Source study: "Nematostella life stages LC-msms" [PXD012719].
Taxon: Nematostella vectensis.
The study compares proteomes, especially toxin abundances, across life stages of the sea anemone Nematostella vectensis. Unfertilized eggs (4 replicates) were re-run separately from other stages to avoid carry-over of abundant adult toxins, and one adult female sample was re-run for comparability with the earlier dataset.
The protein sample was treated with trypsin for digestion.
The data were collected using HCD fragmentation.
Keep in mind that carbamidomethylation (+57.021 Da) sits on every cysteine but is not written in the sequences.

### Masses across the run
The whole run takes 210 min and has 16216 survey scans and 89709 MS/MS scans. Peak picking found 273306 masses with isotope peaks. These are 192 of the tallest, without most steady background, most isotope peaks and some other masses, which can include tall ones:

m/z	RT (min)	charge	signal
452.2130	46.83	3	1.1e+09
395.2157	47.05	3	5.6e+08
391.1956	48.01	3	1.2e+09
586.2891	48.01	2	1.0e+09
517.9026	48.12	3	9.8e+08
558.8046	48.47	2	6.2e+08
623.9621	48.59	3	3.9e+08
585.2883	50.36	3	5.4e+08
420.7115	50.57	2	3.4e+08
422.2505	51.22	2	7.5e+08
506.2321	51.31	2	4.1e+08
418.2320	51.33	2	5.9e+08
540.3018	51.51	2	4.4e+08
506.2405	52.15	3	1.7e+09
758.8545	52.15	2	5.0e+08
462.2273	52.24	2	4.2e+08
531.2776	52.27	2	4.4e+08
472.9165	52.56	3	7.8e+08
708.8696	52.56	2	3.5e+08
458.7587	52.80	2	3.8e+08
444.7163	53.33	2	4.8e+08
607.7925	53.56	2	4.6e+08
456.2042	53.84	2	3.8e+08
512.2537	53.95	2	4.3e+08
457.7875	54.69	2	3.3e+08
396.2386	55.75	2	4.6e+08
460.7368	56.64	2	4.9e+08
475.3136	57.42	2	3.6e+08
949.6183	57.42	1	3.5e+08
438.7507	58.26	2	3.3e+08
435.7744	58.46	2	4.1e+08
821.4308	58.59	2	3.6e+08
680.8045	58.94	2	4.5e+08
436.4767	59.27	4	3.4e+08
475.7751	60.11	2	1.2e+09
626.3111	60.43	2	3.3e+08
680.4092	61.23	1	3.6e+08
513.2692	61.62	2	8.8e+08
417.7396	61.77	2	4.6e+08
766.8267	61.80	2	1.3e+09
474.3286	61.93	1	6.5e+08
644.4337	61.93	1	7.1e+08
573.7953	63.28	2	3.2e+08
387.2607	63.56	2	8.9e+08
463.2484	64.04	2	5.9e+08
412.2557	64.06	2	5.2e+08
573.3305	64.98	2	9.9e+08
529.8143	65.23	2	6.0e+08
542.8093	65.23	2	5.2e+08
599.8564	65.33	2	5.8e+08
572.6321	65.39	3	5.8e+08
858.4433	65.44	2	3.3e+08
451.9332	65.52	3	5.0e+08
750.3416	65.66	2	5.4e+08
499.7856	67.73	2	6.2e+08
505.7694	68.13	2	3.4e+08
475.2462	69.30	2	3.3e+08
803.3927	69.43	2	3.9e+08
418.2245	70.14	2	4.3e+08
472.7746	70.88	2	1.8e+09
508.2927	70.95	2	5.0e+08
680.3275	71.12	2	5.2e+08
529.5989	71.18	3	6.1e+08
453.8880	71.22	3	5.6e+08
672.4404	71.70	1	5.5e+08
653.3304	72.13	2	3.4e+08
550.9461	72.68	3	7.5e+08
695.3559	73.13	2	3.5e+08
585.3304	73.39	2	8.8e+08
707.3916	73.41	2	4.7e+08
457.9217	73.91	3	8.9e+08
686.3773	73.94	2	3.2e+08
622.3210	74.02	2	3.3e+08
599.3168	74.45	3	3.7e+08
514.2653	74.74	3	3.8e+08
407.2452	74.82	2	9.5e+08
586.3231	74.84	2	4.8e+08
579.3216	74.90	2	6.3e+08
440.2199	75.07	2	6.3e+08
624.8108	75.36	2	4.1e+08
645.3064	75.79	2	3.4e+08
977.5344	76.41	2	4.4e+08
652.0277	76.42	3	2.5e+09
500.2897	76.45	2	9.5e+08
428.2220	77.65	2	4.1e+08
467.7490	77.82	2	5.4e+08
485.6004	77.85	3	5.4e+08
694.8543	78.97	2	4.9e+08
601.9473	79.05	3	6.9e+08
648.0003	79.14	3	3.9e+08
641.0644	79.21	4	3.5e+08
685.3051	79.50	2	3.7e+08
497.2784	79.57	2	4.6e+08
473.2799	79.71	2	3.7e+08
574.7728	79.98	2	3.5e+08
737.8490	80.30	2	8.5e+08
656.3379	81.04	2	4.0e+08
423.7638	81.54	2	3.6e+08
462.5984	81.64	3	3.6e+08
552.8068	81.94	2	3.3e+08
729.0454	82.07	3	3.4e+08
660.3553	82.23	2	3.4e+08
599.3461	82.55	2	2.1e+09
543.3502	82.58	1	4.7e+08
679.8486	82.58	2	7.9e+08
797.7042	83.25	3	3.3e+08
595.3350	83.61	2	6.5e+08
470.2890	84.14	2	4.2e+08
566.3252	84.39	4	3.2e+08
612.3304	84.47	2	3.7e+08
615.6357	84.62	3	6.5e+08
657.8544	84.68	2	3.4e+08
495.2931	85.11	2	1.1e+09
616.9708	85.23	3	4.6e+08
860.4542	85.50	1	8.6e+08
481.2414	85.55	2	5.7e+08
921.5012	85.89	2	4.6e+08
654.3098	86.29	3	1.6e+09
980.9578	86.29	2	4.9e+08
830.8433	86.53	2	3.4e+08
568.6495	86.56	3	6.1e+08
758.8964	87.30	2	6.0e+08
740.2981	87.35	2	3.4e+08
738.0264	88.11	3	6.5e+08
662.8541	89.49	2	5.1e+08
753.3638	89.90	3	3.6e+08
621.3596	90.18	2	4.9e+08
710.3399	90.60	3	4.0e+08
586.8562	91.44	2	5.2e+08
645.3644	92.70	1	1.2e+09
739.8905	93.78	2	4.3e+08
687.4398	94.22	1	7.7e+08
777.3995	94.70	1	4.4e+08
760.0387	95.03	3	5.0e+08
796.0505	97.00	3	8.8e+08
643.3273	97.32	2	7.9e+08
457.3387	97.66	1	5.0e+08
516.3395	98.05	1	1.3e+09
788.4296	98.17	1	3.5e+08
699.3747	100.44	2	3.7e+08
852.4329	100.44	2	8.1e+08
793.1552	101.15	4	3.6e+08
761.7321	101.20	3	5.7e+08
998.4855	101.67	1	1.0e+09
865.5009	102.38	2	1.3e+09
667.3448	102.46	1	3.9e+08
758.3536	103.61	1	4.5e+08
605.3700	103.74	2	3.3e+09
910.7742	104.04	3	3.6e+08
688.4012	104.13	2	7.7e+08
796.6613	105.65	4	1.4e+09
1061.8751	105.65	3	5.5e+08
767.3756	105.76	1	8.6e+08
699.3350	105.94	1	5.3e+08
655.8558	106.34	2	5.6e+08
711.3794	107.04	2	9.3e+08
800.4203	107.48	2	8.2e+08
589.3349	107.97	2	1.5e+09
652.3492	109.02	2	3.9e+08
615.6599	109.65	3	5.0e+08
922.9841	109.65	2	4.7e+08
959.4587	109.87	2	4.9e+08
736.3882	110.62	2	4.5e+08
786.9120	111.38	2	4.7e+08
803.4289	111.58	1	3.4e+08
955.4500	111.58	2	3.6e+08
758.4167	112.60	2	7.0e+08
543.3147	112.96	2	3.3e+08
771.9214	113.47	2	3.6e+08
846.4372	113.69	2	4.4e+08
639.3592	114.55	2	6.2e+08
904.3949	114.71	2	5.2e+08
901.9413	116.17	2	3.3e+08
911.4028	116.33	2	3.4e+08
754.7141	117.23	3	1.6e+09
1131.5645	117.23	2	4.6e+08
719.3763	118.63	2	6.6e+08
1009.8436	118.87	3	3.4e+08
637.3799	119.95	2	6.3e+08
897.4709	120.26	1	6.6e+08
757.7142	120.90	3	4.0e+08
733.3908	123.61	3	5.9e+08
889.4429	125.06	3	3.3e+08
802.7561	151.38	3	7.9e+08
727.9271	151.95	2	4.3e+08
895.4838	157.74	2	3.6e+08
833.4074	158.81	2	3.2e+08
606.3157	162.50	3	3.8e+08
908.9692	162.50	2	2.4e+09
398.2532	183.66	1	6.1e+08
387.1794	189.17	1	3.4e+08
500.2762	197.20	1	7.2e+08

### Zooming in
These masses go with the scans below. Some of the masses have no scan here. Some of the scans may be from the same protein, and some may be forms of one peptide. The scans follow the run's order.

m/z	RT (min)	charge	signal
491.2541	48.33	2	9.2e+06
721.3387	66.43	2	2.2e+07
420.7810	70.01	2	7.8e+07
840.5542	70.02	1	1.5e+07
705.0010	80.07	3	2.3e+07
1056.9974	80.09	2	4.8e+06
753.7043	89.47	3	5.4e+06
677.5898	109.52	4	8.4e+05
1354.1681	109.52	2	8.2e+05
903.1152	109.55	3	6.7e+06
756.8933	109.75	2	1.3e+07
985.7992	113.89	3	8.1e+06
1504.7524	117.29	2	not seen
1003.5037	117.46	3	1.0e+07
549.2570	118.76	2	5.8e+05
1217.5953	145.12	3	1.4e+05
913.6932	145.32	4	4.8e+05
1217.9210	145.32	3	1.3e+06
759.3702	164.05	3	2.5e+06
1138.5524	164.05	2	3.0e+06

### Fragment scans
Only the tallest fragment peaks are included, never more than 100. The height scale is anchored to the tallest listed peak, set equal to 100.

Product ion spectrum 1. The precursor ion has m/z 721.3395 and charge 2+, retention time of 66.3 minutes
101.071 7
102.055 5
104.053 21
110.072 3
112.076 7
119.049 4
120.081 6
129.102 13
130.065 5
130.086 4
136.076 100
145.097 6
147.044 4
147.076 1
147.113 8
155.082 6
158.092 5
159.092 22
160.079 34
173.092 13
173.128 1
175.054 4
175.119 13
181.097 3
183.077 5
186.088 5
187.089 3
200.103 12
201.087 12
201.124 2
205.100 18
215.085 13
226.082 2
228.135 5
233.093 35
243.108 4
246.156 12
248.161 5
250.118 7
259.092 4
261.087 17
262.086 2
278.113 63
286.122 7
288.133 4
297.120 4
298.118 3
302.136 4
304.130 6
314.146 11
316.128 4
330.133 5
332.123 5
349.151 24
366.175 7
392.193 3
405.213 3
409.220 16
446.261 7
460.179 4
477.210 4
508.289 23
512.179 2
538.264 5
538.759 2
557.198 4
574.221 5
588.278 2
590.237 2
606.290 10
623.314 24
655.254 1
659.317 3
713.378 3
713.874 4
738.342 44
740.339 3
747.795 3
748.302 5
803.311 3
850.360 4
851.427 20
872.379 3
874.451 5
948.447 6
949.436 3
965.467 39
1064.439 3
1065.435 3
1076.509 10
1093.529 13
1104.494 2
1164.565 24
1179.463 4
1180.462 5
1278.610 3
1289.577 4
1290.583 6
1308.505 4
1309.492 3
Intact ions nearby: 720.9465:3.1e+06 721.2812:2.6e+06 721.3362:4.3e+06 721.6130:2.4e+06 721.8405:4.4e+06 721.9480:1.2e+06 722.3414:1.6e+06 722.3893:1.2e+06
Possible peptides:
1. YNAQNIDDVYAR (confidence 0.99)
Source protein: Glycoside hydrolase family 5 domain-containing protein (NEMVEDRAFT_v1g243050, A7S5R9)
Fragment matches: 175.119 is y1, 246.156 is y2, 409.220 is y3, 508.289 is y4, 623.314 is y5, 738.342 is y6, 851.427 is y7, 965.467 is y8, 1093.529 is y9, 1164.565 is y10, 1278.610 is y11, 278.113 is b2, 349.151 is b3, 477.210 is b4, 158.092 is y1-NH3, 392.193 is y3-NH3, 606.290 is y5-NH3, 948.447 is y8-NH3, 1076.509 is y9-NH3, 538.264 is y9-H2O++, 538.759 is y9-NH3++, 261.087 is b2-NH3, 332.123 is b3-NH3, 460.179 is b4-NH3, 574.221 is b5-NH3, 250.118 is a2, 186.088 is internal-NA, 200.103 is internal-AQ, 228.135 is internal-NI, 243.108 is internal-QN, 314.146 is internal-NAQ, 101.071 is immonium Q, 136.076 is immonium Y

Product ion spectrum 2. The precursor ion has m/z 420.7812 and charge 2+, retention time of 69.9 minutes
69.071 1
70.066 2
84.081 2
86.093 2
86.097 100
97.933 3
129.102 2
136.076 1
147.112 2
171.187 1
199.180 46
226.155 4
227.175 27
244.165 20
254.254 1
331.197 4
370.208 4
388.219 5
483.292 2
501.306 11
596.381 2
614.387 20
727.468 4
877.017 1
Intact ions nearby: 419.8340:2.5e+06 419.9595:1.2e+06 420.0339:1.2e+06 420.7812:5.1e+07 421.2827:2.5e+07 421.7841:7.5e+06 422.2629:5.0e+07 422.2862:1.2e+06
Possible peptides:
1. ILILGSPK (confidence 0.99)
Source protein: Glycoside hydrolase family 5 domain-containing protein (NEMVEDRAFT_v1g243050, A7S5R9)
Fragment matches: 147.112 is y1, 244.165 is y2, 331.197 is y3, 388.219 is y4, 501.306 is y5, 614.387 is y6, 727.468 is y7, 227.175 is b2, 129.102 is y1-H2O, 226.155 is y2-H2O, 370.208 is y4-H2O, 483.292 is y5-H2O, 596.381 is y6-H2O, 199.180 is a2, 70.066 is immonium P, 84.081 is immonium K-NH3, 86.097 is immonium L/I

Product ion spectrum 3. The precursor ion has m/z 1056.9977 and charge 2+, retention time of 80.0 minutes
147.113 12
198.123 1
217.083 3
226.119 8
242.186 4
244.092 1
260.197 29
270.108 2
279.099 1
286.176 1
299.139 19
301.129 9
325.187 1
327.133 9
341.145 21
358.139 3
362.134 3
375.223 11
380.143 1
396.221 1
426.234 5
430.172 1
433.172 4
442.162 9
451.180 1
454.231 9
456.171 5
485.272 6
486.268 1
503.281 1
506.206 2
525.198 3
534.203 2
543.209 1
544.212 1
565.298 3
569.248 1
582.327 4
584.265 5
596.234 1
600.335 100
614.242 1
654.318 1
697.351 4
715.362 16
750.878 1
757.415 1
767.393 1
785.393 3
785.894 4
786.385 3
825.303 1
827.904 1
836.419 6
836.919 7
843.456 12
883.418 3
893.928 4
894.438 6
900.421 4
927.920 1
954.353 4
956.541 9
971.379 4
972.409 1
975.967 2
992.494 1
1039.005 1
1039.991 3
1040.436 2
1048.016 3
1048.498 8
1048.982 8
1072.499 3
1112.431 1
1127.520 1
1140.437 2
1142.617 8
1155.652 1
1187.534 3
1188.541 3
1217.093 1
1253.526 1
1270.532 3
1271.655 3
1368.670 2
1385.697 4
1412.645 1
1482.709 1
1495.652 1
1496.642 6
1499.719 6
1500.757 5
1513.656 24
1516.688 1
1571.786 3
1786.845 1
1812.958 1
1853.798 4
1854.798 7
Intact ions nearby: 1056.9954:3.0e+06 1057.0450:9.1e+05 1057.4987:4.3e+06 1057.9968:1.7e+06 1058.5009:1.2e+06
Possible peptides:
1. YYDTANNEWLKDPQDIK (confidence 0.99)
Source protein: a variant or close relative of Glycoside hydrolase family 5 domain-containing protein (NEMVEDRAFT_v1g243050, A7S5R9)
Fragment matches: 147.113 is y1, 260.197 is y2, 375.223 is y3, 503.281 is y4, 600.335 is y5, 715.362 is y6, 843.456 is y7, 956.541 is y8, 1142.617 is y9, 1271.655 is y10, 1385.697 is y11, 785.894 is y13++, 836.419 is y14++, 1786.845 is y15, 893.928 is y15++, 327.133 is b2, 442.162 is b3, 543.209 is b4, 614.242 is b5, 971.379 is b8, 1270.532 is b10, 1513.656 is b12, 1853.798 is b15, 242.186 is y2-H2O, 485.272 is y4-H2O, 582.327 is y5-H2O, 697.351 is y6-H2O, 1368.670 is y11-NH3, 1482.709 is y12-NH3, 827.904 is y14-NH3++, 525.198 is b4-H2O, 596.234 is b5-H2O, 825.303 is b7-NH3, 954.353 is b8-NH3, 1140.437 is b9-NH3, 1495.652 is b12-H2O, 1496.642 is b12-NH3, 299.139 is a2, 198.123 is internal-PQ-CO, 217.083 is internal-DT, 226.119 is internal-PQ, 244.092 is internal-NE, 279.099 is internal-YD, 341.145 is internal-DPQ, 362.134 is internal-YDT-H2O, 380.143 is internal-YDT, 430.172 is internal-NEW, 451.180 is internal-YDTA, 454.231 is internal-PQDI, 456.171 is internal-DPQD, 544.212 is internal-NNEW, 836.919 is y14++ M+1, 894.438 is y15++ M+1, 1854.798 is b15 M+1

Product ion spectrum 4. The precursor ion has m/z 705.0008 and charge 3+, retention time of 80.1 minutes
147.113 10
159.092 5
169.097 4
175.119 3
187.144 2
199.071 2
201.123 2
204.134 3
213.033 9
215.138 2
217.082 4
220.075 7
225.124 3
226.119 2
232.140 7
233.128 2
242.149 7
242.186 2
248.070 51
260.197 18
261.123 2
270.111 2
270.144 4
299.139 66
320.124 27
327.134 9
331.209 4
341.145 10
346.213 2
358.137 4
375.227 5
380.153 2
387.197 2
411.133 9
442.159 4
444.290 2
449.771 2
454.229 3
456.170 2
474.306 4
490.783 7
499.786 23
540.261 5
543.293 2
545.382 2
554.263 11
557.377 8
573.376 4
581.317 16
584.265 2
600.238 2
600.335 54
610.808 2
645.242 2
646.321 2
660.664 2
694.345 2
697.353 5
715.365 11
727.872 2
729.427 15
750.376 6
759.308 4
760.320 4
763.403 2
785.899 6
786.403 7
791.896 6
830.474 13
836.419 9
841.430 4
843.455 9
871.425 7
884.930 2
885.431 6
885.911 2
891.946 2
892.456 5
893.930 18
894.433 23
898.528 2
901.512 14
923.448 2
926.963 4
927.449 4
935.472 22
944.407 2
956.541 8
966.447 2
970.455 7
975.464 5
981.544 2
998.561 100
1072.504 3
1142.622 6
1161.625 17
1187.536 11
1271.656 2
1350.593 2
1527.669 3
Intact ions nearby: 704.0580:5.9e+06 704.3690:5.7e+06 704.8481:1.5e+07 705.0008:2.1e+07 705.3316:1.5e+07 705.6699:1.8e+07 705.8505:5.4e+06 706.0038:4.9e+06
Same neutral mass as scan 3, in a different charge state and at about the same time. Recurring here: scan 3's y6, y7, y8, y9, y10, y13++, y14++ and y15++.
Possible peptides:
1. YYDTANNEWLKDPQDIK (confidence 0.99)
Source protein: a variant or close relative of Glycoside hydrolase family 5 domain-containing protein (NEMVEDRAFT_v1g243050, A7S5R9)
Fragment matches: 147.113 is y1, 260.197 is y2, 375.227 is y3, 600.335 is y5, 715.365 is y6, 843.455 is y7, 956.541 is y8, 1142.622 is y9, 1271.656 is y10, 750.376 is y12++, 785.899 is y13++, 836.419 is y14++, 893.930 is y15++, 975.464 is y16++, 327.134 is b2, 442.159 is b3, 242.186 is y2-H2O, 697.353 is y6-H2O, 884.930 is y15-H2O++, 885.431 is y15-NH3++, 966.447 is y16-H2O++, 299.139 is a2, 341.145 is internal-DPQ, 358.137 is internal-NNE, 454.229 is internal-PQDI, 456.170 is internal-DPQD, 543.293 is internal-WLKD, 159.092 is immonium W, 786.403 is y13++ M+1, 894.433 is y15++ M+1

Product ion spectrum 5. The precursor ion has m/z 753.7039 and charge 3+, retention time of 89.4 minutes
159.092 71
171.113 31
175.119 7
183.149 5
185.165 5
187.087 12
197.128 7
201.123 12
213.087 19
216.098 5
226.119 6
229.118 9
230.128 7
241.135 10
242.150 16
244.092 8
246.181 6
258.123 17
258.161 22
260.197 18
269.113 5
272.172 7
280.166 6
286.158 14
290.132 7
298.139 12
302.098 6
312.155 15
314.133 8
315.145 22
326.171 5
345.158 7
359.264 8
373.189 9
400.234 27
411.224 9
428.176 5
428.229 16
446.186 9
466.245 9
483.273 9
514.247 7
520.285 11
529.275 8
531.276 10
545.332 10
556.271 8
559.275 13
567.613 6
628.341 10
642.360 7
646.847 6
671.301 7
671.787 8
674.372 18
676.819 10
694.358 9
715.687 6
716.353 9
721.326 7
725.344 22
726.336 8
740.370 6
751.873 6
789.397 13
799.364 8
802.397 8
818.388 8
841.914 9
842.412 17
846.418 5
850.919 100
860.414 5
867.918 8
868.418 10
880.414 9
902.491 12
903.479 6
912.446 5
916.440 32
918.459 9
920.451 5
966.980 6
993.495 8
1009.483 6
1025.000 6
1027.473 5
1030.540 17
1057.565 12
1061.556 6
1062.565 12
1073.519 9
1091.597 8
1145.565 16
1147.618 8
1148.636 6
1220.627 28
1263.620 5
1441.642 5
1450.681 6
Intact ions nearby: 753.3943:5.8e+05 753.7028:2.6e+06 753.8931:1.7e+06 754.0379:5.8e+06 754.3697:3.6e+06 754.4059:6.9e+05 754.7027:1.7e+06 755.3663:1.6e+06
Possible peptides:
1. LGAWMPTDNKDGALDEGEVIK (confidence 0.99)
Source protein: Glycoside hydrolase family 5 domain-containing protein (NEMVEDRAFT_v1g243050, A7S5R9)
Fragment matches: 260.197 is y2, 359.264 is y3, 545.332 is y5, 674.372 is y6, 789.397 is y7, 902.491 is y8, 1030.540 is y10, 1145.565 is y11, 694.358 is y13++, 751.873 is y14++, 802.397 is y15++, 850.919 is y16++, 916.440 is y17++, 1009.483 is y18++, 1073.519 is y20++, 171.113 is b2, 242.150 is b3, 428.229 is b4, 559.275 is b5, 628.341 is y12-H2O++, 841.914 is y16-H2O++, 842.412 is y16-NH3++, 400.234 is a4, 531.276 is a5, 201.123 is internal-LD-CO, 229.118 is internal-LD, 230.128 is internal-AW-CO, 244.092 is internal-DGA, 258.123 is internal-AW, 302.098 is internal-DEG, 314.133 is internal-PTD, 315.145 is internal-GAW, 428.176 is internal-PTDN, 446.186 is internal-GAWM, 556.271 is internal-PTDNK, 671.301 is internal-PTDNKD, 159.092 is immonium W

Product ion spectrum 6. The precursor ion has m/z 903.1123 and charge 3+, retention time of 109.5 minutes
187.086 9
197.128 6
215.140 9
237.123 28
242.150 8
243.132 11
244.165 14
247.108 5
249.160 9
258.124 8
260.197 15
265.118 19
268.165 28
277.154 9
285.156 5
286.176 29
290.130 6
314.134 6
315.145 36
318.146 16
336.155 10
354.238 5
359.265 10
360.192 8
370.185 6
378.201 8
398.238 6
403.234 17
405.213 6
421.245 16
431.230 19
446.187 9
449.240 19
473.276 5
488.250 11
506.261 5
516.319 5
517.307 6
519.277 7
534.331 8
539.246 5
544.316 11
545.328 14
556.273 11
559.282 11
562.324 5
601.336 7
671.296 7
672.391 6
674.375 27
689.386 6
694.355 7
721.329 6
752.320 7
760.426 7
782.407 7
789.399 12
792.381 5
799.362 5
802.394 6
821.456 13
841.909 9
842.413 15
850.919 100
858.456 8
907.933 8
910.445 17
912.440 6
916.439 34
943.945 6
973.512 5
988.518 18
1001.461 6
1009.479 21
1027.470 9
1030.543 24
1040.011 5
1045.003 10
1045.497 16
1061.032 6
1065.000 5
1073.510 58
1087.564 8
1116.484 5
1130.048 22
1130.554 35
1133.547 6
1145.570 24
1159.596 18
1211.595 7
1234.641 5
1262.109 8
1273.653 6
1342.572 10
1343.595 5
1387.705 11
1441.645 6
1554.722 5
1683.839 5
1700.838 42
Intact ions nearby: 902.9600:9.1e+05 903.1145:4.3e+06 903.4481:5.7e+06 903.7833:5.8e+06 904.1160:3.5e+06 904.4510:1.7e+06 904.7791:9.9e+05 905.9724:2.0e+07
Against scan 5, the neutral mass is about 448.23 Da heavier. Shared peaks include scan 5's y10, y11, y13++, y15++, y16++, y17++, y18++ and y20++.
Possible peptides:
1. LATYLGAWMPTDNKDGALDEGEVIK (confidence 0.99)
Source protein: Glycoside hydrolase family 5 domain-containing protein (NEMVEDRAFT_v1g243050, A7S5R9)
Fragment matches: 260.197 is y2, 359.265 is y3, 545.328 is y5, 674.375 is y6, 789.399 is y7, 973.512 is y9, 1030.543 is y10, 1145.570 is y11, 1273.653 is y12, 1387.705 is y13, 694.355 is y13++, 802.394 is y15++, 1700.838 is y16, 850.919 is y16++, 916.439 is y17++, 1009.479 is y18++, 1045.003 is y19++, 1073.510 is y20++, 1130.048 is y21++, 1211.595 is y22++, 1262.109 is y23++, 286.176 is b3, 449.240 is b4, 562.324 is b5, 841.909 is y16-H2O++, 842.413 is y16-NH3++, 907.933 is y17-NH3++, 1065.000 is y20-NH3++, 268.165 is b3-H2O, 431.230 is b4-H2O, 544.316 is b5-H2O, 601.336 is b6-H2O, 858.456 is b8-H2O, 421.245 is a4, 534.331 is a5, 237.123 is internal-TY-CO, 242.150 is internal-LGA, 247.108 is internal-TY-H2O, 249.160 is internal-YL-CO, 258.124 is internal-AW, 265.118 is internal-TY, 277.154 is internal-YL, 314.134 is internal-PTD, 315.145 is internal-GAW, 318.146 is internal-ATY-H2O, 336.155 is internal-ATY, 360.192 is internal-TYL-H2O, 378.201 is internal-TYL, 405.213 is internal-YLGA, 446.187 is internal-GAWM, 556.273 is internal-PTDNK, 671.296 is internal-PTDNKD, 1045.497 is y19++ M+1, 1130.554 is y21++ M+1

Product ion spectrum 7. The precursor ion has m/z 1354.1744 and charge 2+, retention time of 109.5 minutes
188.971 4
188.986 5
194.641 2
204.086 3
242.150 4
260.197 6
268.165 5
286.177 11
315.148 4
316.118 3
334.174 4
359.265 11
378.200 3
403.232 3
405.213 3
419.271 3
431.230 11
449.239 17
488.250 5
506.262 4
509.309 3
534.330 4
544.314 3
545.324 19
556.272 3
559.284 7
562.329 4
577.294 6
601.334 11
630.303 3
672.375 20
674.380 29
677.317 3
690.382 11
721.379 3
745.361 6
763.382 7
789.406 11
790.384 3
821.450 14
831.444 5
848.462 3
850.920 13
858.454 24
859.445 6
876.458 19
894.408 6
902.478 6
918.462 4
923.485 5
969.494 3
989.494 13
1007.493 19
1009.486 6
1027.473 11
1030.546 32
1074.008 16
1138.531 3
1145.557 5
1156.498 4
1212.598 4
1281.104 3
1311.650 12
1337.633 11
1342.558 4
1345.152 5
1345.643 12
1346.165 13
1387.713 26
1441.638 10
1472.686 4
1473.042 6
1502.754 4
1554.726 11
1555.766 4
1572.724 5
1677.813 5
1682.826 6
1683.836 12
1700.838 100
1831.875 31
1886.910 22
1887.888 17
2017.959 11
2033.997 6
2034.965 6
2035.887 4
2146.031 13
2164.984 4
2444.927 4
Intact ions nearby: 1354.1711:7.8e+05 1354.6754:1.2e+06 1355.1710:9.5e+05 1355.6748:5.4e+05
The same neutral mass as scan 6, at another charge and at about the same time. Recurring here: scan 6's y6, y7, y10, y11, y13, y16, y16++ and y18++.
Possible peptides:
1. LATYLGAWMPTDNKDGALDEGEVIK (confidence 0.99)
Source protein: Glycoside hydrolase family 5 domain-containing protein (NEMVEDRAFT_v1g243050, A7S5R9)
Fragment matches: 260.197 is y2, 359.265 is y3, 545.324 is y5, 674.380 is y6, 789.406 is y7, 902.478 is y8, 1030.546 is y10, 1145.557 is y11, 1387.713 is y13, 1502.754 is y14, 1700.838 is y16, 850.920 is y16++, 1831.875 is y17, 2017.959 is y18, 1009.486 is y18++, 2146.031 is y20, 286.177 is b3, 449.239 is b4, 562.329 is b5, 690.382 is b7, 876.458 is b8, 1007.493 is b9, 1677.813 is b15, 2033.997 is b19, 1281.104 is b24++, 1682.826 is y16-H2O, 1683.836 is y16-NH3, 268.165 is b3-H2O, 431.230 is b4-H2O, 544.314 is b5-H2O, 601.334 is b6-H2O, 672.375 is b7-H2O, 858.454 is b8-H2O, 989.494 is b9-H2O, 894.408 is b17-H2O++, 534.330 is a5, 1345.152 is parent-H2O++, 1345.643 is parent-NH3++, 242.150 is internal-LGA, 315.148 is internal-GAW, 334.174 is internal-YLG, 405.213 is internal-YLGA, 556.272 is internal-PTDNK

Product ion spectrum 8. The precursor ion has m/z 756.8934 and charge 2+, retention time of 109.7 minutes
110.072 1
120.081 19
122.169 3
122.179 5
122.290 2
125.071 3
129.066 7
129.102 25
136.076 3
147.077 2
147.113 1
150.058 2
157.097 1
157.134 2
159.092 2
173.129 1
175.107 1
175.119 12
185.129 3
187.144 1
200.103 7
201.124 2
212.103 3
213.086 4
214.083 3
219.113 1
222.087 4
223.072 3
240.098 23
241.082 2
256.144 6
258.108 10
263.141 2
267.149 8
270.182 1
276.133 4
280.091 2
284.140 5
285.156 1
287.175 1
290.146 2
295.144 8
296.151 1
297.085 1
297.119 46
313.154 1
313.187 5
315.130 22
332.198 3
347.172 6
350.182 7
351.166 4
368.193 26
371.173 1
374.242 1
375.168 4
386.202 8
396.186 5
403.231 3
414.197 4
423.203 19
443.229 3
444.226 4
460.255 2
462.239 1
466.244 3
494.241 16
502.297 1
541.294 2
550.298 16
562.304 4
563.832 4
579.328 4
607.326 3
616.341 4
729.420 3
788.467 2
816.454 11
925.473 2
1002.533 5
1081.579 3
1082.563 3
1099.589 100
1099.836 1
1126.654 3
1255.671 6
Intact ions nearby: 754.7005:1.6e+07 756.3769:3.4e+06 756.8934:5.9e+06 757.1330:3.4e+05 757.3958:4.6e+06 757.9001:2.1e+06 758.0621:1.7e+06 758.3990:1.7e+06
Possible peptides:
1. EQGVPWSLNVLDR (confidence 0.99)
Source protein: Glycoside hydrolase family 5 domain-containing protein (NEMVEDRAFT_v1g243050, A7S5R9)
Fragment matches: 175.119 is y1, 290.146 is y2, 403.231 is y3, 502.297 is y4, 616.341 is y5, 729.420 is y6, 816.454 is y7, 1002.533 is y8, 1099.589 is y9, 550.298 is y9++, 1255.671 is y11, 258.108 is b2, 315.130 is b3, 414.197 is b4, 386.202 is y3-NH3, 1081.579 is y9-H2O, 1082.563 is y9-NH3, 541.294 is y9-H2O++, 240.098 is b2-H2O, 241.082 is b2-NH3, 297.119 is b3-H2O, 396.186 is b4-H2O, 129.102 is internal-GV-CO, 157.097 is internal-GV, 173.129 is internal-SL-CO, 201.124 is internal-SL, 256.144 is internal-PW-CO, 284.140 is internal-PW, 285.156 is internal-QGV, 371.173 is internal-PWS, 159.092 is immonium W

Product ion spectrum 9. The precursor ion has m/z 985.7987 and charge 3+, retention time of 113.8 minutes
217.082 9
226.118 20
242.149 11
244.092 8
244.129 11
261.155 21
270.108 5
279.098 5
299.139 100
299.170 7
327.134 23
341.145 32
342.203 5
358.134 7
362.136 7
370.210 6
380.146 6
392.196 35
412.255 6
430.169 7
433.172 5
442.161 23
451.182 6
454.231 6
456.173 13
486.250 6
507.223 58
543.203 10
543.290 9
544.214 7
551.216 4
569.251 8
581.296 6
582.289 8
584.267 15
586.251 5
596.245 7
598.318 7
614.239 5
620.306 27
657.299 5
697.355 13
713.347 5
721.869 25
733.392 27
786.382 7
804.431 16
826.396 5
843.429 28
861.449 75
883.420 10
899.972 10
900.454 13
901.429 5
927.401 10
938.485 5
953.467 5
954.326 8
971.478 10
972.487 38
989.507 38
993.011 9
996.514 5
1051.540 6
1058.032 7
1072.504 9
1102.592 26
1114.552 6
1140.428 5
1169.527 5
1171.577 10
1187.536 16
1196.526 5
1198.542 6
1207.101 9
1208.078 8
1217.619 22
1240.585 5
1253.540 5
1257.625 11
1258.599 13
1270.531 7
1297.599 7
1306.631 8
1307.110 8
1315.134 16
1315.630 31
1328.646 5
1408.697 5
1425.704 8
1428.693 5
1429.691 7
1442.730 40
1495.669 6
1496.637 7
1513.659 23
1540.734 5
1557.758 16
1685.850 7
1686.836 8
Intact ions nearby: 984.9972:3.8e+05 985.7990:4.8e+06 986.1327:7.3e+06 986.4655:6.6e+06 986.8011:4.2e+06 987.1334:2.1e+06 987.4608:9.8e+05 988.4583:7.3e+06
Possible peptides:
1. YYDTANNEWLKDPQDIQGALIDMNK (confidence 0.99)
Source protein: Glycoside hydrolase family 5 domain-containing protein (NEMVEDRAFT_v1g243050, A7S5R9)
Fragment matches: 261.155 is y2, 392.196 is y3, 507.223 is y4, 620.306 is y5, 733.392 is y6, 804.431 is y7, 861.449 is y8, 989.507 is y9, 1102.592 is y10, 1217.619 is y11, 1442.730 is y13, 721.869 is y13++, 1557.758 is y14, 1685.850 is y15, 843.429 is y15++, 899.972 is y16++, 993.011 is y17++, 1114.552 is y19++, 1171.577 is y20++, 1207.101 is y21++, 1257.625 is y22++, 1315.134 is y23++, 327.134 is b2, 442.161 is b3, 543.203 is b4, 1270.531 is b10, 1513.659 is b12, 927.401 is b15++, 244.129 is y2-NH3, 972.487 is y9-NH3, 486.250 is y9-H2O++, 543.290 is y10-NH3++, 1328.646 is y12-NH3, 1425.704 is y13-NH3, 1540.734 is y14-NH3, 1140.428 is b9-NH3, 1496.637 is b12-NH3, 299.139 is a2, 217.082 is internal-DT, 226.118 is internal-PQ, 242.149 is internal-IQ, 244.092 is internal-NE, 279.098 is internal-YD, 299.170 is internal-IQG, 341.145 is internal-DPQ, 342.203 is internal-LID, 358.134 is internal-NNE, 362.136 is internal-YDT-H2O, 370.210 is internal-IQGA, 380.146 is internal-YDT, 430.169 is internal-NEW, 451.182 is internal-YDTA, 454.231 is internal-PQDI, 456.173 is internal-DPQD, 544.214 is internal-NNEW, 582.289 is internal-PQDIQ, 1315.630 is y23++ M+1

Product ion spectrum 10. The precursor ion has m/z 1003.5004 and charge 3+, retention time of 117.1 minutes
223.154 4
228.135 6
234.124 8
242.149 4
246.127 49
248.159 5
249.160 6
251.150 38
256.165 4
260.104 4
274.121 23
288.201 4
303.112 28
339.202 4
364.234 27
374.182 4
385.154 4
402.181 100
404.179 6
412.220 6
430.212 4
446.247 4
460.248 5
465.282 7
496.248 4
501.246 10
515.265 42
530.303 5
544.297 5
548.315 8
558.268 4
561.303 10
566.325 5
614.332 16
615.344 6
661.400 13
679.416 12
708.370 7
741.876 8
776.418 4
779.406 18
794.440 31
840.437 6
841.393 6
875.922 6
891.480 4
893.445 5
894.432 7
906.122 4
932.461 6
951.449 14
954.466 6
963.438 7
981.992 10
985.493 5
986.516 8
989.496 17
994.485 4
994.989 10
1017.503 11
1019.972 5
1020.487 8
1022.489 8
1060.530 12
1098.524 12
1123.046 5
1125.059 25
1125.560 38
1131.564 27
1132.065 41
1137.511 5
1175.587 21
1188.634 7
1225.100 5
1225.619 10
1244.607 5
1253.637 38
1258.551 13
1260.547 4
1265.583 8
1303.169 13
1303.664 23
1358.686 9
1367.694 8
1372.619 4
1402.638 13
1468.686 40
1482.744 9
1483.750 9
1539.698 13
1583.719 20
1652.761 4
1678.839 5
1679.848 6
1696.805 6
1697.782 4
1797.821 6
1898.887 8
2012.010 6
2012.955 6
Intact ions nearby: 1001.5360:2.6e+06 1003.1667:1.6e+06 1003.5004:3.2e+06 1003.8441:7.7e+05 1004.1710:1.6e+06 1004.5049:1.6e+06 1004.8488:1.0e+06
Possible peptides:
1. CIQVGVTPIISWIHHQDEAFATEQAR via the M+2 peak (confidence 0.99)
Source protein: Glycoside hydrolase family 5 domain-containing protein (NEMVEDRAFT_v1g243050, A7S5R9)
Fragment matches: 893.445 is y8, 1022.489 is y9, 1137.511 is y10, 1265.583 is y11, 1402.638 is y12, 1539.698 is y13, 1652.761 is y14, 963.438 is y16++, 1019.972 is y17++, 1125.059 is y19++, 1175.587 is y20++, 1225.100 is y21++, 1253.637 is y22++, 1303.169 is y23++, 274.121 is b2, 402.181 is b3, 501.246 is b4, 558.268 is b5, 1244.607 is y22-H2O++, 1358.686 is y24-NH3++, 385.154 is b3-NH3, 246.127 is a2, 374.182 is a3, 256.165 is internal-VGV, 1125.560 is y19++ M+1, 1303.664 is y23++ M+1

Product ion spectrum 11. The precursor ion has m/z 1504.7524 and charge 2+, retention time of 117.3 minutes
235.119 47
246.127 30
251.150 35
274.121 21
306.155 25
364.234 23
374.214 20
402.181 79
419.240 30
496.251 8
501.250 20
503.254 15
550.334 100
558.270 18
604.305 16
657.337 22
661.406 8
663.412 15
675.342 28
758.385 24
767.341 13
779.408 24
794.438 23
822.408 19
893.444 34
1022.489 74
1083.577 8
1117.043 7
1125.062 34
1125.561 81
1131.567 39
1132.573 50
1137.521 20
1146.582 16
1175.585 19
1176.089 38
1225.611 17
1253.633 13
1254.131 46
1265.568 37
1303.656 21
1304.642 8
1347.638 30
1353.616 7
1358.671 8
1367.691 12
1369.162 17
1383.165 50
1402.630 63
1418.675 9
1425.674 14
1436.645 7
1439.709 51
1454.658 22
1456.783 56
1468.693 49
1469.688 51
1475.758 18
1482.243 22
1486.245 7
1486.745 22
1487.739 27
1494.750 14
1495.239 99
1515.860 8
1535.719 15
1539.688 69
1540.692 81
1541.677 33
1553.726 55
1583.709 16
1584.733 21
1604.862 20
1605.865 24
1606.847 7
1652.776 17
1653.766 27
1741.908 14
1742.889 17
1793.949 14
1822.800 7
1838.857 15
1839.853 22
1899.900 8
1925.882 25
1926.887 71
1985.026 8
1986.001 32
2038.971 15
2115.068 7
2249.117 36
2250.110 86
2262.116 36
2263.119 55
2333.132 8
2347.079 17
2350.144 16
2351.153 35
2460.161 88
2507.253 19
Possible peptides:
1. CIQVGVTPIISWIHHQDEAFATEQAR via the M+2 peak (confidence 0.99)
Source protein: Glycoside hydrolase family 5 domain-containing protein (NEMVEDRAFT_v1g243050, A7S5R9)
Fragment matches: 374.214 is y3, 503.254 is y4, 604.305 is y5, 675.342 is y6, 822.408 is y7, 893.444 is y8, 1022.489 is y9, 1137.521 is y10, 1265.568 is y11, 1402.630 is y12, 1539.688 is y13, 1652.776 is y14, 1838.857 is y15, 1925.882 is y16, 2038.971 is y17, 2249.117 is y19, 1125.062 is y19++, 2350.144 is y20, 1175.585 is y20++, 1253.633 is y22++, 274.121 is b2, 402.181 is b3, 501.250 is b4, 558.270 is b5, 657.337 is b6, 758.385 is b7, 1604.862 is b14, 1741.908 is b15, 1985.026 is b17, 2333.132 is y20-NH3, 1358.671 is y24-NH3++, 246.127 is a2, 1494.750 is parent-H2O++, 1495.239 is parent-NH3++, 1125.561 is y19++ M+1, 1176.089 is y20++ M+1, 1254.131 is y22++ M+1, 1540.692 is y13 M+1, 1605.865 is b14 M+1, 1653.766 is y14 M+1, 1839.853 is y15 M+1, 1926.887 is y16 M+1, 2250.110 is y19 M+1, 2351.153 is y20 M+1

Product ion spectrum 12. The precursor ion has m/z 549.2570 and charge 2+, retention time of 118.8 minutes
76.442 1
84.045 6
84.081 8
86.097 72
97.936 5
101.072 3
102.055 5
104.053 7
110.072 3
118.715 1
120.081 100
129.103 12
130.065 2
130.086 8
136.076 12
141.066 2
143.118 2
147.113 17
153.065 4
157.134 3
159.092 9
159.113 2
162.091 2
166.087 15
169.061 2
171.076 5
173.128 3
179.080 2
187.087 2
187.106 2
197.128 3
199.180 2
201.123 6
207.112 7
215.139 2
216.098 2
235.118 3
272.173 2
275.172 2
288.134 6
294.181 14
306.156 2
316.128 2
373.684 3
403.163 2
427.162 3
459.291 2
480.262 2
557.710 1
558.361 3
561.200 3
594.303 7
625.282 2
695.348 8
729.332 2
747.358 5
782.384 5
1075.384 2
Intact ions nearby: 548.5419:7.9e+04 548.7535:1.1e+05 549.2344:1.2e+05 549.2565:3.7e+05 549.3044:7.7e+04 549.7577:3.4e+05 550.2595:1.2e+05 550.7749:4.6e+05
Possible peptides:
1. (pyro)-QGFSTNWFK (confidence 0.99)
Source protein: Glycoside hydrolase family 5 domain-containing protein (NEMVEDRAFT_v1g243050, A7S5R9)
Fragment matches: 147.113 is y1, 294.181 is y2, 480.262 is y3, 594.303 is y4, 695.348 is y5, 782.384 is y6, 169.061 is b2, 316.128 is b3, 403.163 is b4, 129.103 is y1-H2O, 130.086 is y1-NH3, 84.045 is a1, 141.066 is a2, 288.134 is a3, 216.098 is internal-TN, 84.081 is immonium K-NH3, 101.072 is immonium Q, 120.081 is immonium F, 159.092 is immonium W

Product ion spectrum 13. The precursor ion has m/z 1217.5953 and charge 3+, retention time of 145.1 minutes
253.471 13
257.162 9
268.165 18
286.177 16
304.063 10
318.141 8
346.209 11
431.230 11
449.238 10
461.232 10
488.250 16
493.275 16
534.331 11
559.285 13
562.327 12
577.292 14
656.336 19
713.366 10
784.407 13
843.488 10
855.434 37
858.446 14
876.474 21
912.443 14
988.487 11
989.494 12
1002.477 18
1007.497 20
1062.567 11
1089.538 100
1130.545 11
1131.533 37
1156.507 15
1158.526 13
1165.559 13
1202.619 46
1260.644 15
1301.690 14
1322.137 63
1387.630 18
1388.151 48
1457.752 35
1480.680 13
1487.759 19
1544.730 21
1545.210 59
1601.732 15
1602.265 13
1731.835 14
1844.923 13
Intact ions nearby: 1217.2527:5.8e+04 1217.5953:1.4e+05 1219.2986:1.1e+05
Possible peptides:
1. LATYLGAWMPTDNKDGALDEGEVISFAQYFAQK via the M+1 peak (confidence 0.98)
Source protein: a variant or close relative of Glycoside hydrolase family 5 domain-containing protein (NEMVEDRAFT_v1g243050, A7S5R9)
Fragment matches: 346.209 is y3, 493.275 is y4, 656.336 is y5, 784.407 is y6, 855.434 is y7, 1089.538 is y9, 1202.619 is y10, 1301.690 is y11, 1487.759 is y13, 1731.835 is y15, 1844.923 is y16, 1165.559 is y21++, 1322.137 is y24++, 1387.630 is y25++, 1480.680 is y26++, 1544.730 is y28++, 286.177 is b3, 449.238 is b4, 562.327 is b5, 876.474 is b8, 1007.497 is b9, 257.162 is y2-H2O, 268.165 is b3-H2O, 431.230 is b4-H2O, 858.446 is b8-H2O, 989.494 is b9-H2O, 534.331 is a5

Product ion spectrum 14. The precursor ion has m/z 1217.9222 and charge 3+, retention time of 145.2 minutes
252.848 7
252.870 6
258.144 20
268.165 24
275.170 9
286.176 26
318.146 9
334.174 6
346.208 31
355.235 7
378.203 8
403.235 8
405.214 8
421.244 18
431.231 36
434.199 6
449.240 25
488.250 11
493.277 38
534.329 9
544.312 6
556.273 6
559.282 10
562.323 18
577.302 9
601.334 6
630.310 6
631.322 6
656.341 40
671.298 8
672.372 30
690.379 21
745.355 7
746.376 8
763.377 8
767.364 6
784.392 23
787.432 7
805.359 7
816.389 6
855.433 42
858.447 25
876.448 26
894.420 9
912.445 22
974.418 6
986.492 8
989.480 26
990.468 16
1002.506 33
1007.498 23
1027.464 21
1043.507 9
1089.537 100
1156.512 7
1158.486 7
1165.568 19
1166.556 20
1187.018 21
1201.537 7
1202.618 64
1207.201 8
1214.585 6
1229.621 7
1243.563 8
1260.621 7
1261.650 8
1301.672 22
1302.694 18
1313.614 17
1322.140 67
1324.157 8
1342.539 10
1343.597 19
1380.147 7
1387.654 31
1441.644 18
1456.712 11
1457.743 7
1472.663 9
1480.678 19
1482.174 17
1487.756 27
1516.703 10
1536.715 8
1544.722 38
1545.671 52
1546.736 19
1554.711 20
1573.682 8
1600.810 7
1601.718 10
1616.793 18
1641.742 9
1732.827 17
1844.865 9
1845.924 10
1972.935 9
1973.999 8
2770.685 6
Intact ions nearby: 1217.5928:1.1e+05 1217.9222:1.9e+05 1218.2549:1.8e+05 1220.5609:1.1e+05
Possible peptides:
1. LATYLGAWMPTDNKDGALDEGEVISFAQYFAQK via the M+2 peak (confidence 0.99)
Source protein: a variant or close relative of Glycoside hydrolase family 5 domain-containing protein (NEMVEDRAFT_v1g243050, A7S5R9)
Fragment matches: 275.170 is y2, 346.208 is y3, 493.277 is y4, 656.341 is y5, 784.392 is y6, 855.433 is y7, 1002.506 is y8, 1089.537 is y9, 1202.618 is y10, 1301.672 is y11, 1487.756 is y13, 1616.793 is y14, 1972.935 is y18, 1165.568 is y21++, 1322.140 is y24++, 1387.654 is y25++, 1480.678 is y26++, 1544.722 is y28++, 286.176 is b3, 449.240 is b4, 562.323 is b5, 690.379 is b7, 876.448 is b8, 1007.498 is b9, 258.144 is y2-NH3, 767.364 is y6-NH3, 1214.585 is y22-NH3++, 1313.614 is y24-NH3++, 268.165 is b3-H2O, 431.231 is b4-H2O, 544.312 is b5-H2O, 601.334 is b6-H2O, 672.372 is b7-H2O, 858.447 is b8-H2O, 989.480 is b9-H2O, 894.420 is b17-H2O++, 421.244 is a4, 534.329 is a5, 334.174 is internal-YLG, 378.203 is internal-TYL, 405.214 is internal-YLGA, 434.199 is internal-SFAQ, 556.273 is internal-PTDNK, 671.298 is internal-PTDNKD

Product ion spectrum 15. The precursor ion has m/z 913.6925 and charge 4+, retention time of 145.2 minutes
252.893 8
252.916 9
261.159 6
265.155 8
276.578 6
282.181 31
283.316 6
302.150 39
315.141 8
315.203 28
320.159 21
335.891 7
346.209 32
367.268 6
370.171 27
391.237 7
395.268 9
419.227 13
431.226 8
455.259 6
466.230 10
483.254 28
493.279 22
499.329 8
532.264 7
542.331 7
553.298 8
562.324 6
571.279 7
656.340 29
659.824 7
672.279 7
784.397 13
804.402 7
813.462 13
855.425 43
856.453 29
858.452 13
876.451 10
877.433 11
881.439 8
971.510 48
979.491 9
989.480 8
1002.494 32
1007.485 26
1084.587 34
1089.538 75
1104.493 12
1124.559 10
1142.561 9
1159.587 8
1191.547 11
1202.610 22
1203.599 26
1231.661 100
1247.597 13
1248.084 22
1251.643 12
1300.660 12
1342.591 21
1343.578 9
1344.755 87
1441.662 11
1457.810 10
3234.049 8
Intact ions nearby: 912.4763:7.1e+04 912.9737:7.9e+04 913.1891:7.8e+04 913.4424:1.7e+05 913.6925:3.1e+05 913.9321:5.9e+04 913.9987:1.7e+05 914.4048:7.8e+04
Possible peptides:
1. LATYLGAWMPTDNKDGALDEGEVISFAQYFAQK via the M+2 peak (confidence 0.60)
2. LATYLGAWMPTDN(deam)KDGALDEGEVISFAQYFAQK via the M+1 peak (confidence 0.30)
The 1 Da shift has two readings: isotope or deamidation.
Source protein: a variant or close relative of Glycoside hydrolase family 5 domain-containing protein (NEMVEDRAFT_v1g243050, A7S5R9)
Fragment matches (top candidate): 346.209 is y3, 493.279 is y4, 656.340 is y5, 784.397 is y6, 855.425 is y7, 1002.494 is y8, 1089.538 is y9, 1202.610 is y10, 562.324 is b5, 876.451 is b8, 1007.485 is b9, 320.159 is y5-NH3++, 431.226 is b4-H2O, 858.452 is b8-H2O, 989.480 is b9-H2O, 419.227 is internal-ISFA

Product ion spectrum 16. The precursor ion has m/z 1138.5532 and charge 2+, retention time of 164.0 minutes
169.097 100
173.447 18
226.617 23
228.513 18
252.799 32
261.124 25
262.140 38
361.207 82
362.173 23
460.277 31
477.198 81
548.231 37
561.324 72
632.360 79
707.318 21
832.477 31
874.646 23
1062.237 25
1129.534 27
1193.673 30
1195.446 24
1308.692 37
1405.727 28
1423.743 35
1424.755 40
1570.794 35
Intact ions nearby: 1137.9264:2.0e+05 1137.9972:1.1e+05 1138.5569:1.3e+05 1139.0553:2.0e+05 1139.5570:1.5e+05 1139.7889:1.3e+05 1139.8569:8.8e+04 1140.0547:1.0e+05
Possible peptides:
1. APYTDSAFDDFLTSLATVVDK (confidence 0.99)
Source protein: Glycoside hydrolase family 5 domain-containing protein (NEMVEDRAFT_v1g243050, A7S5R9)
Fragment matches: 262.140 is y2, 361.207 is y3, 460.277 is y4, 561.324 is y5, 632.360 is y6, 832.477 is y8, 1193.673 is y11, 1308.692 is y12, 1423.743 is y13, 1570.794 is y14, 169.097 is b2, 548.231 is b5, 1405.727 is y13-H2O, 1129.534 is parent-H2O++, 261.124 is internal-PY, 362.173 is internal-PYT, 477.198 is internal-PYTD, 1424.755 is y13 M+1

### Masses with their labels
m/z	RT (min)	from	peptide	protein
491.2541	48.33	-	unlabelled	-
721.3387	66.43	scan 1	YNAQNIDDVYAR	Glycoside hydrolase family 5 domain-containing protein (A7S5R9)
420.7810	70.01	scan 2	ILILGSPK	Glycoside hydrolase family 5 domain-containing protein (A7S5R9)
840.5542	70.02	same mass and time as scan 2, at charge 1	ILILGSPK	Glycoside hydrolase family 5 domain-containing protein (A7S5R9)
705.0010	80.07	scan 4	YYDTANNEWLKDPQDIK	a variant or close relative of Glycoside hydrolase family 5 domain-containing protein (A7S5R9)
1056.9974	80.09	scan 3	YYDTANNEWLKDPQDIK	a variant or close relative of Glycoside hydrolase family 5 domain-containing protein (A7S5R9)
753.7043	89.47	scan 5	LGAWMPTDNKDGALDEGEVIK	Glycoside hydrolase family 5 domain-containing protein (A7S5R9)
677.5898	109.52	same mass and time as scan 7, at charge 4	LATYLGAWMPTDNKDGALDEGEVIK	Glycoside hydrolase family 5 domain-containing protein (A7S5R9)
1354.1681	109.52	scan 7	LATYLGAWMPTDNKDGALDEGEVIK	Glycoside hydrolase family 5 domain-containing protein (A7S5R9)
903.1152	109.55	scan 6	LATYLGAWMPTDNKDGALDEGEVIK	Glycoside hydrolase family 5 domain-containing protein (A7S5R9)
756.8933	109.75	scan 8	EQGVPWSLNVLDR	Glycoside hydrolase family 5 domain-containing protein (A7S5R9)
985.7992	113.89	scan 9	YYDTANNEWLKDPQDIQGALIDMNK	Glycoside hydrolase family 5 domain-containing protein (A7S5R9)
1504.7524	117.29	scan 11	CIQVGVTPIISWIHHQDEAFATEQAR via the M+2 peak	Glycoside hydrolase family 5 domain-containing protein (A7S5R9)
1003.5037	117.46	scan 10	CIQVGVTPIISWIHHQDEAFATEQAR via the M+2 peak	Glycoside hydrolase family 5 domain-containing protein (A7S5R9)
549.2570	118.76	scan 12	(pyro)-QGFSTNWFK	Glycoside hydrolase family 5 domain-containing protein (A7S5R9)
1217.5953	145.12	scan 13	LATYLGAWMPTDNKDGALDEGEVISFAQYFAQK via the M+1 peak	a variant or close relative of Glycoside hydrolase family 5 domain-containing protein (A7S5R9)
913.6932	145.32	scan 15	LATYLGAWMPTDNKDGALDEGEVISFAQYFAQK via the M+2 peak (uncertain)	a variant or close relative of Glycoside hydrolase family 5 domain-containing protein (A7S5R9)
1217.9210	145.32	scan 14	LATYLGAWMPTDNKDGALDEGEVISFAQYFAQK via the M+2 peak	a variant or close relative of Glycoside hydrolase family 5 domain-containing protein (A7S5R9)
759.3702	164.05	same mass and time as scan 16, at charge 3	APYTDSAFDDFLTSLATVVDK	Glycoside hydrolase family 5 domain-containing protein (A7S5R9)
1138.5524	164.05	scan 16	APYTDSAFDDFLTSLATVVDK	Glycoside hydrolase family 5 domain-containing protein (A7S5R9)

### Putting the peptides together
- Scans 1, 2, 3, 4, 5, 6, 7, 8, 9, 10, 11, 12, 13, 14, 15 and 16: 11 peptides of Glycoside hydrolase family 5 domain-containing protein (NEMVEDRAFT_v1g243050, A7S5R9) or of its close relatives.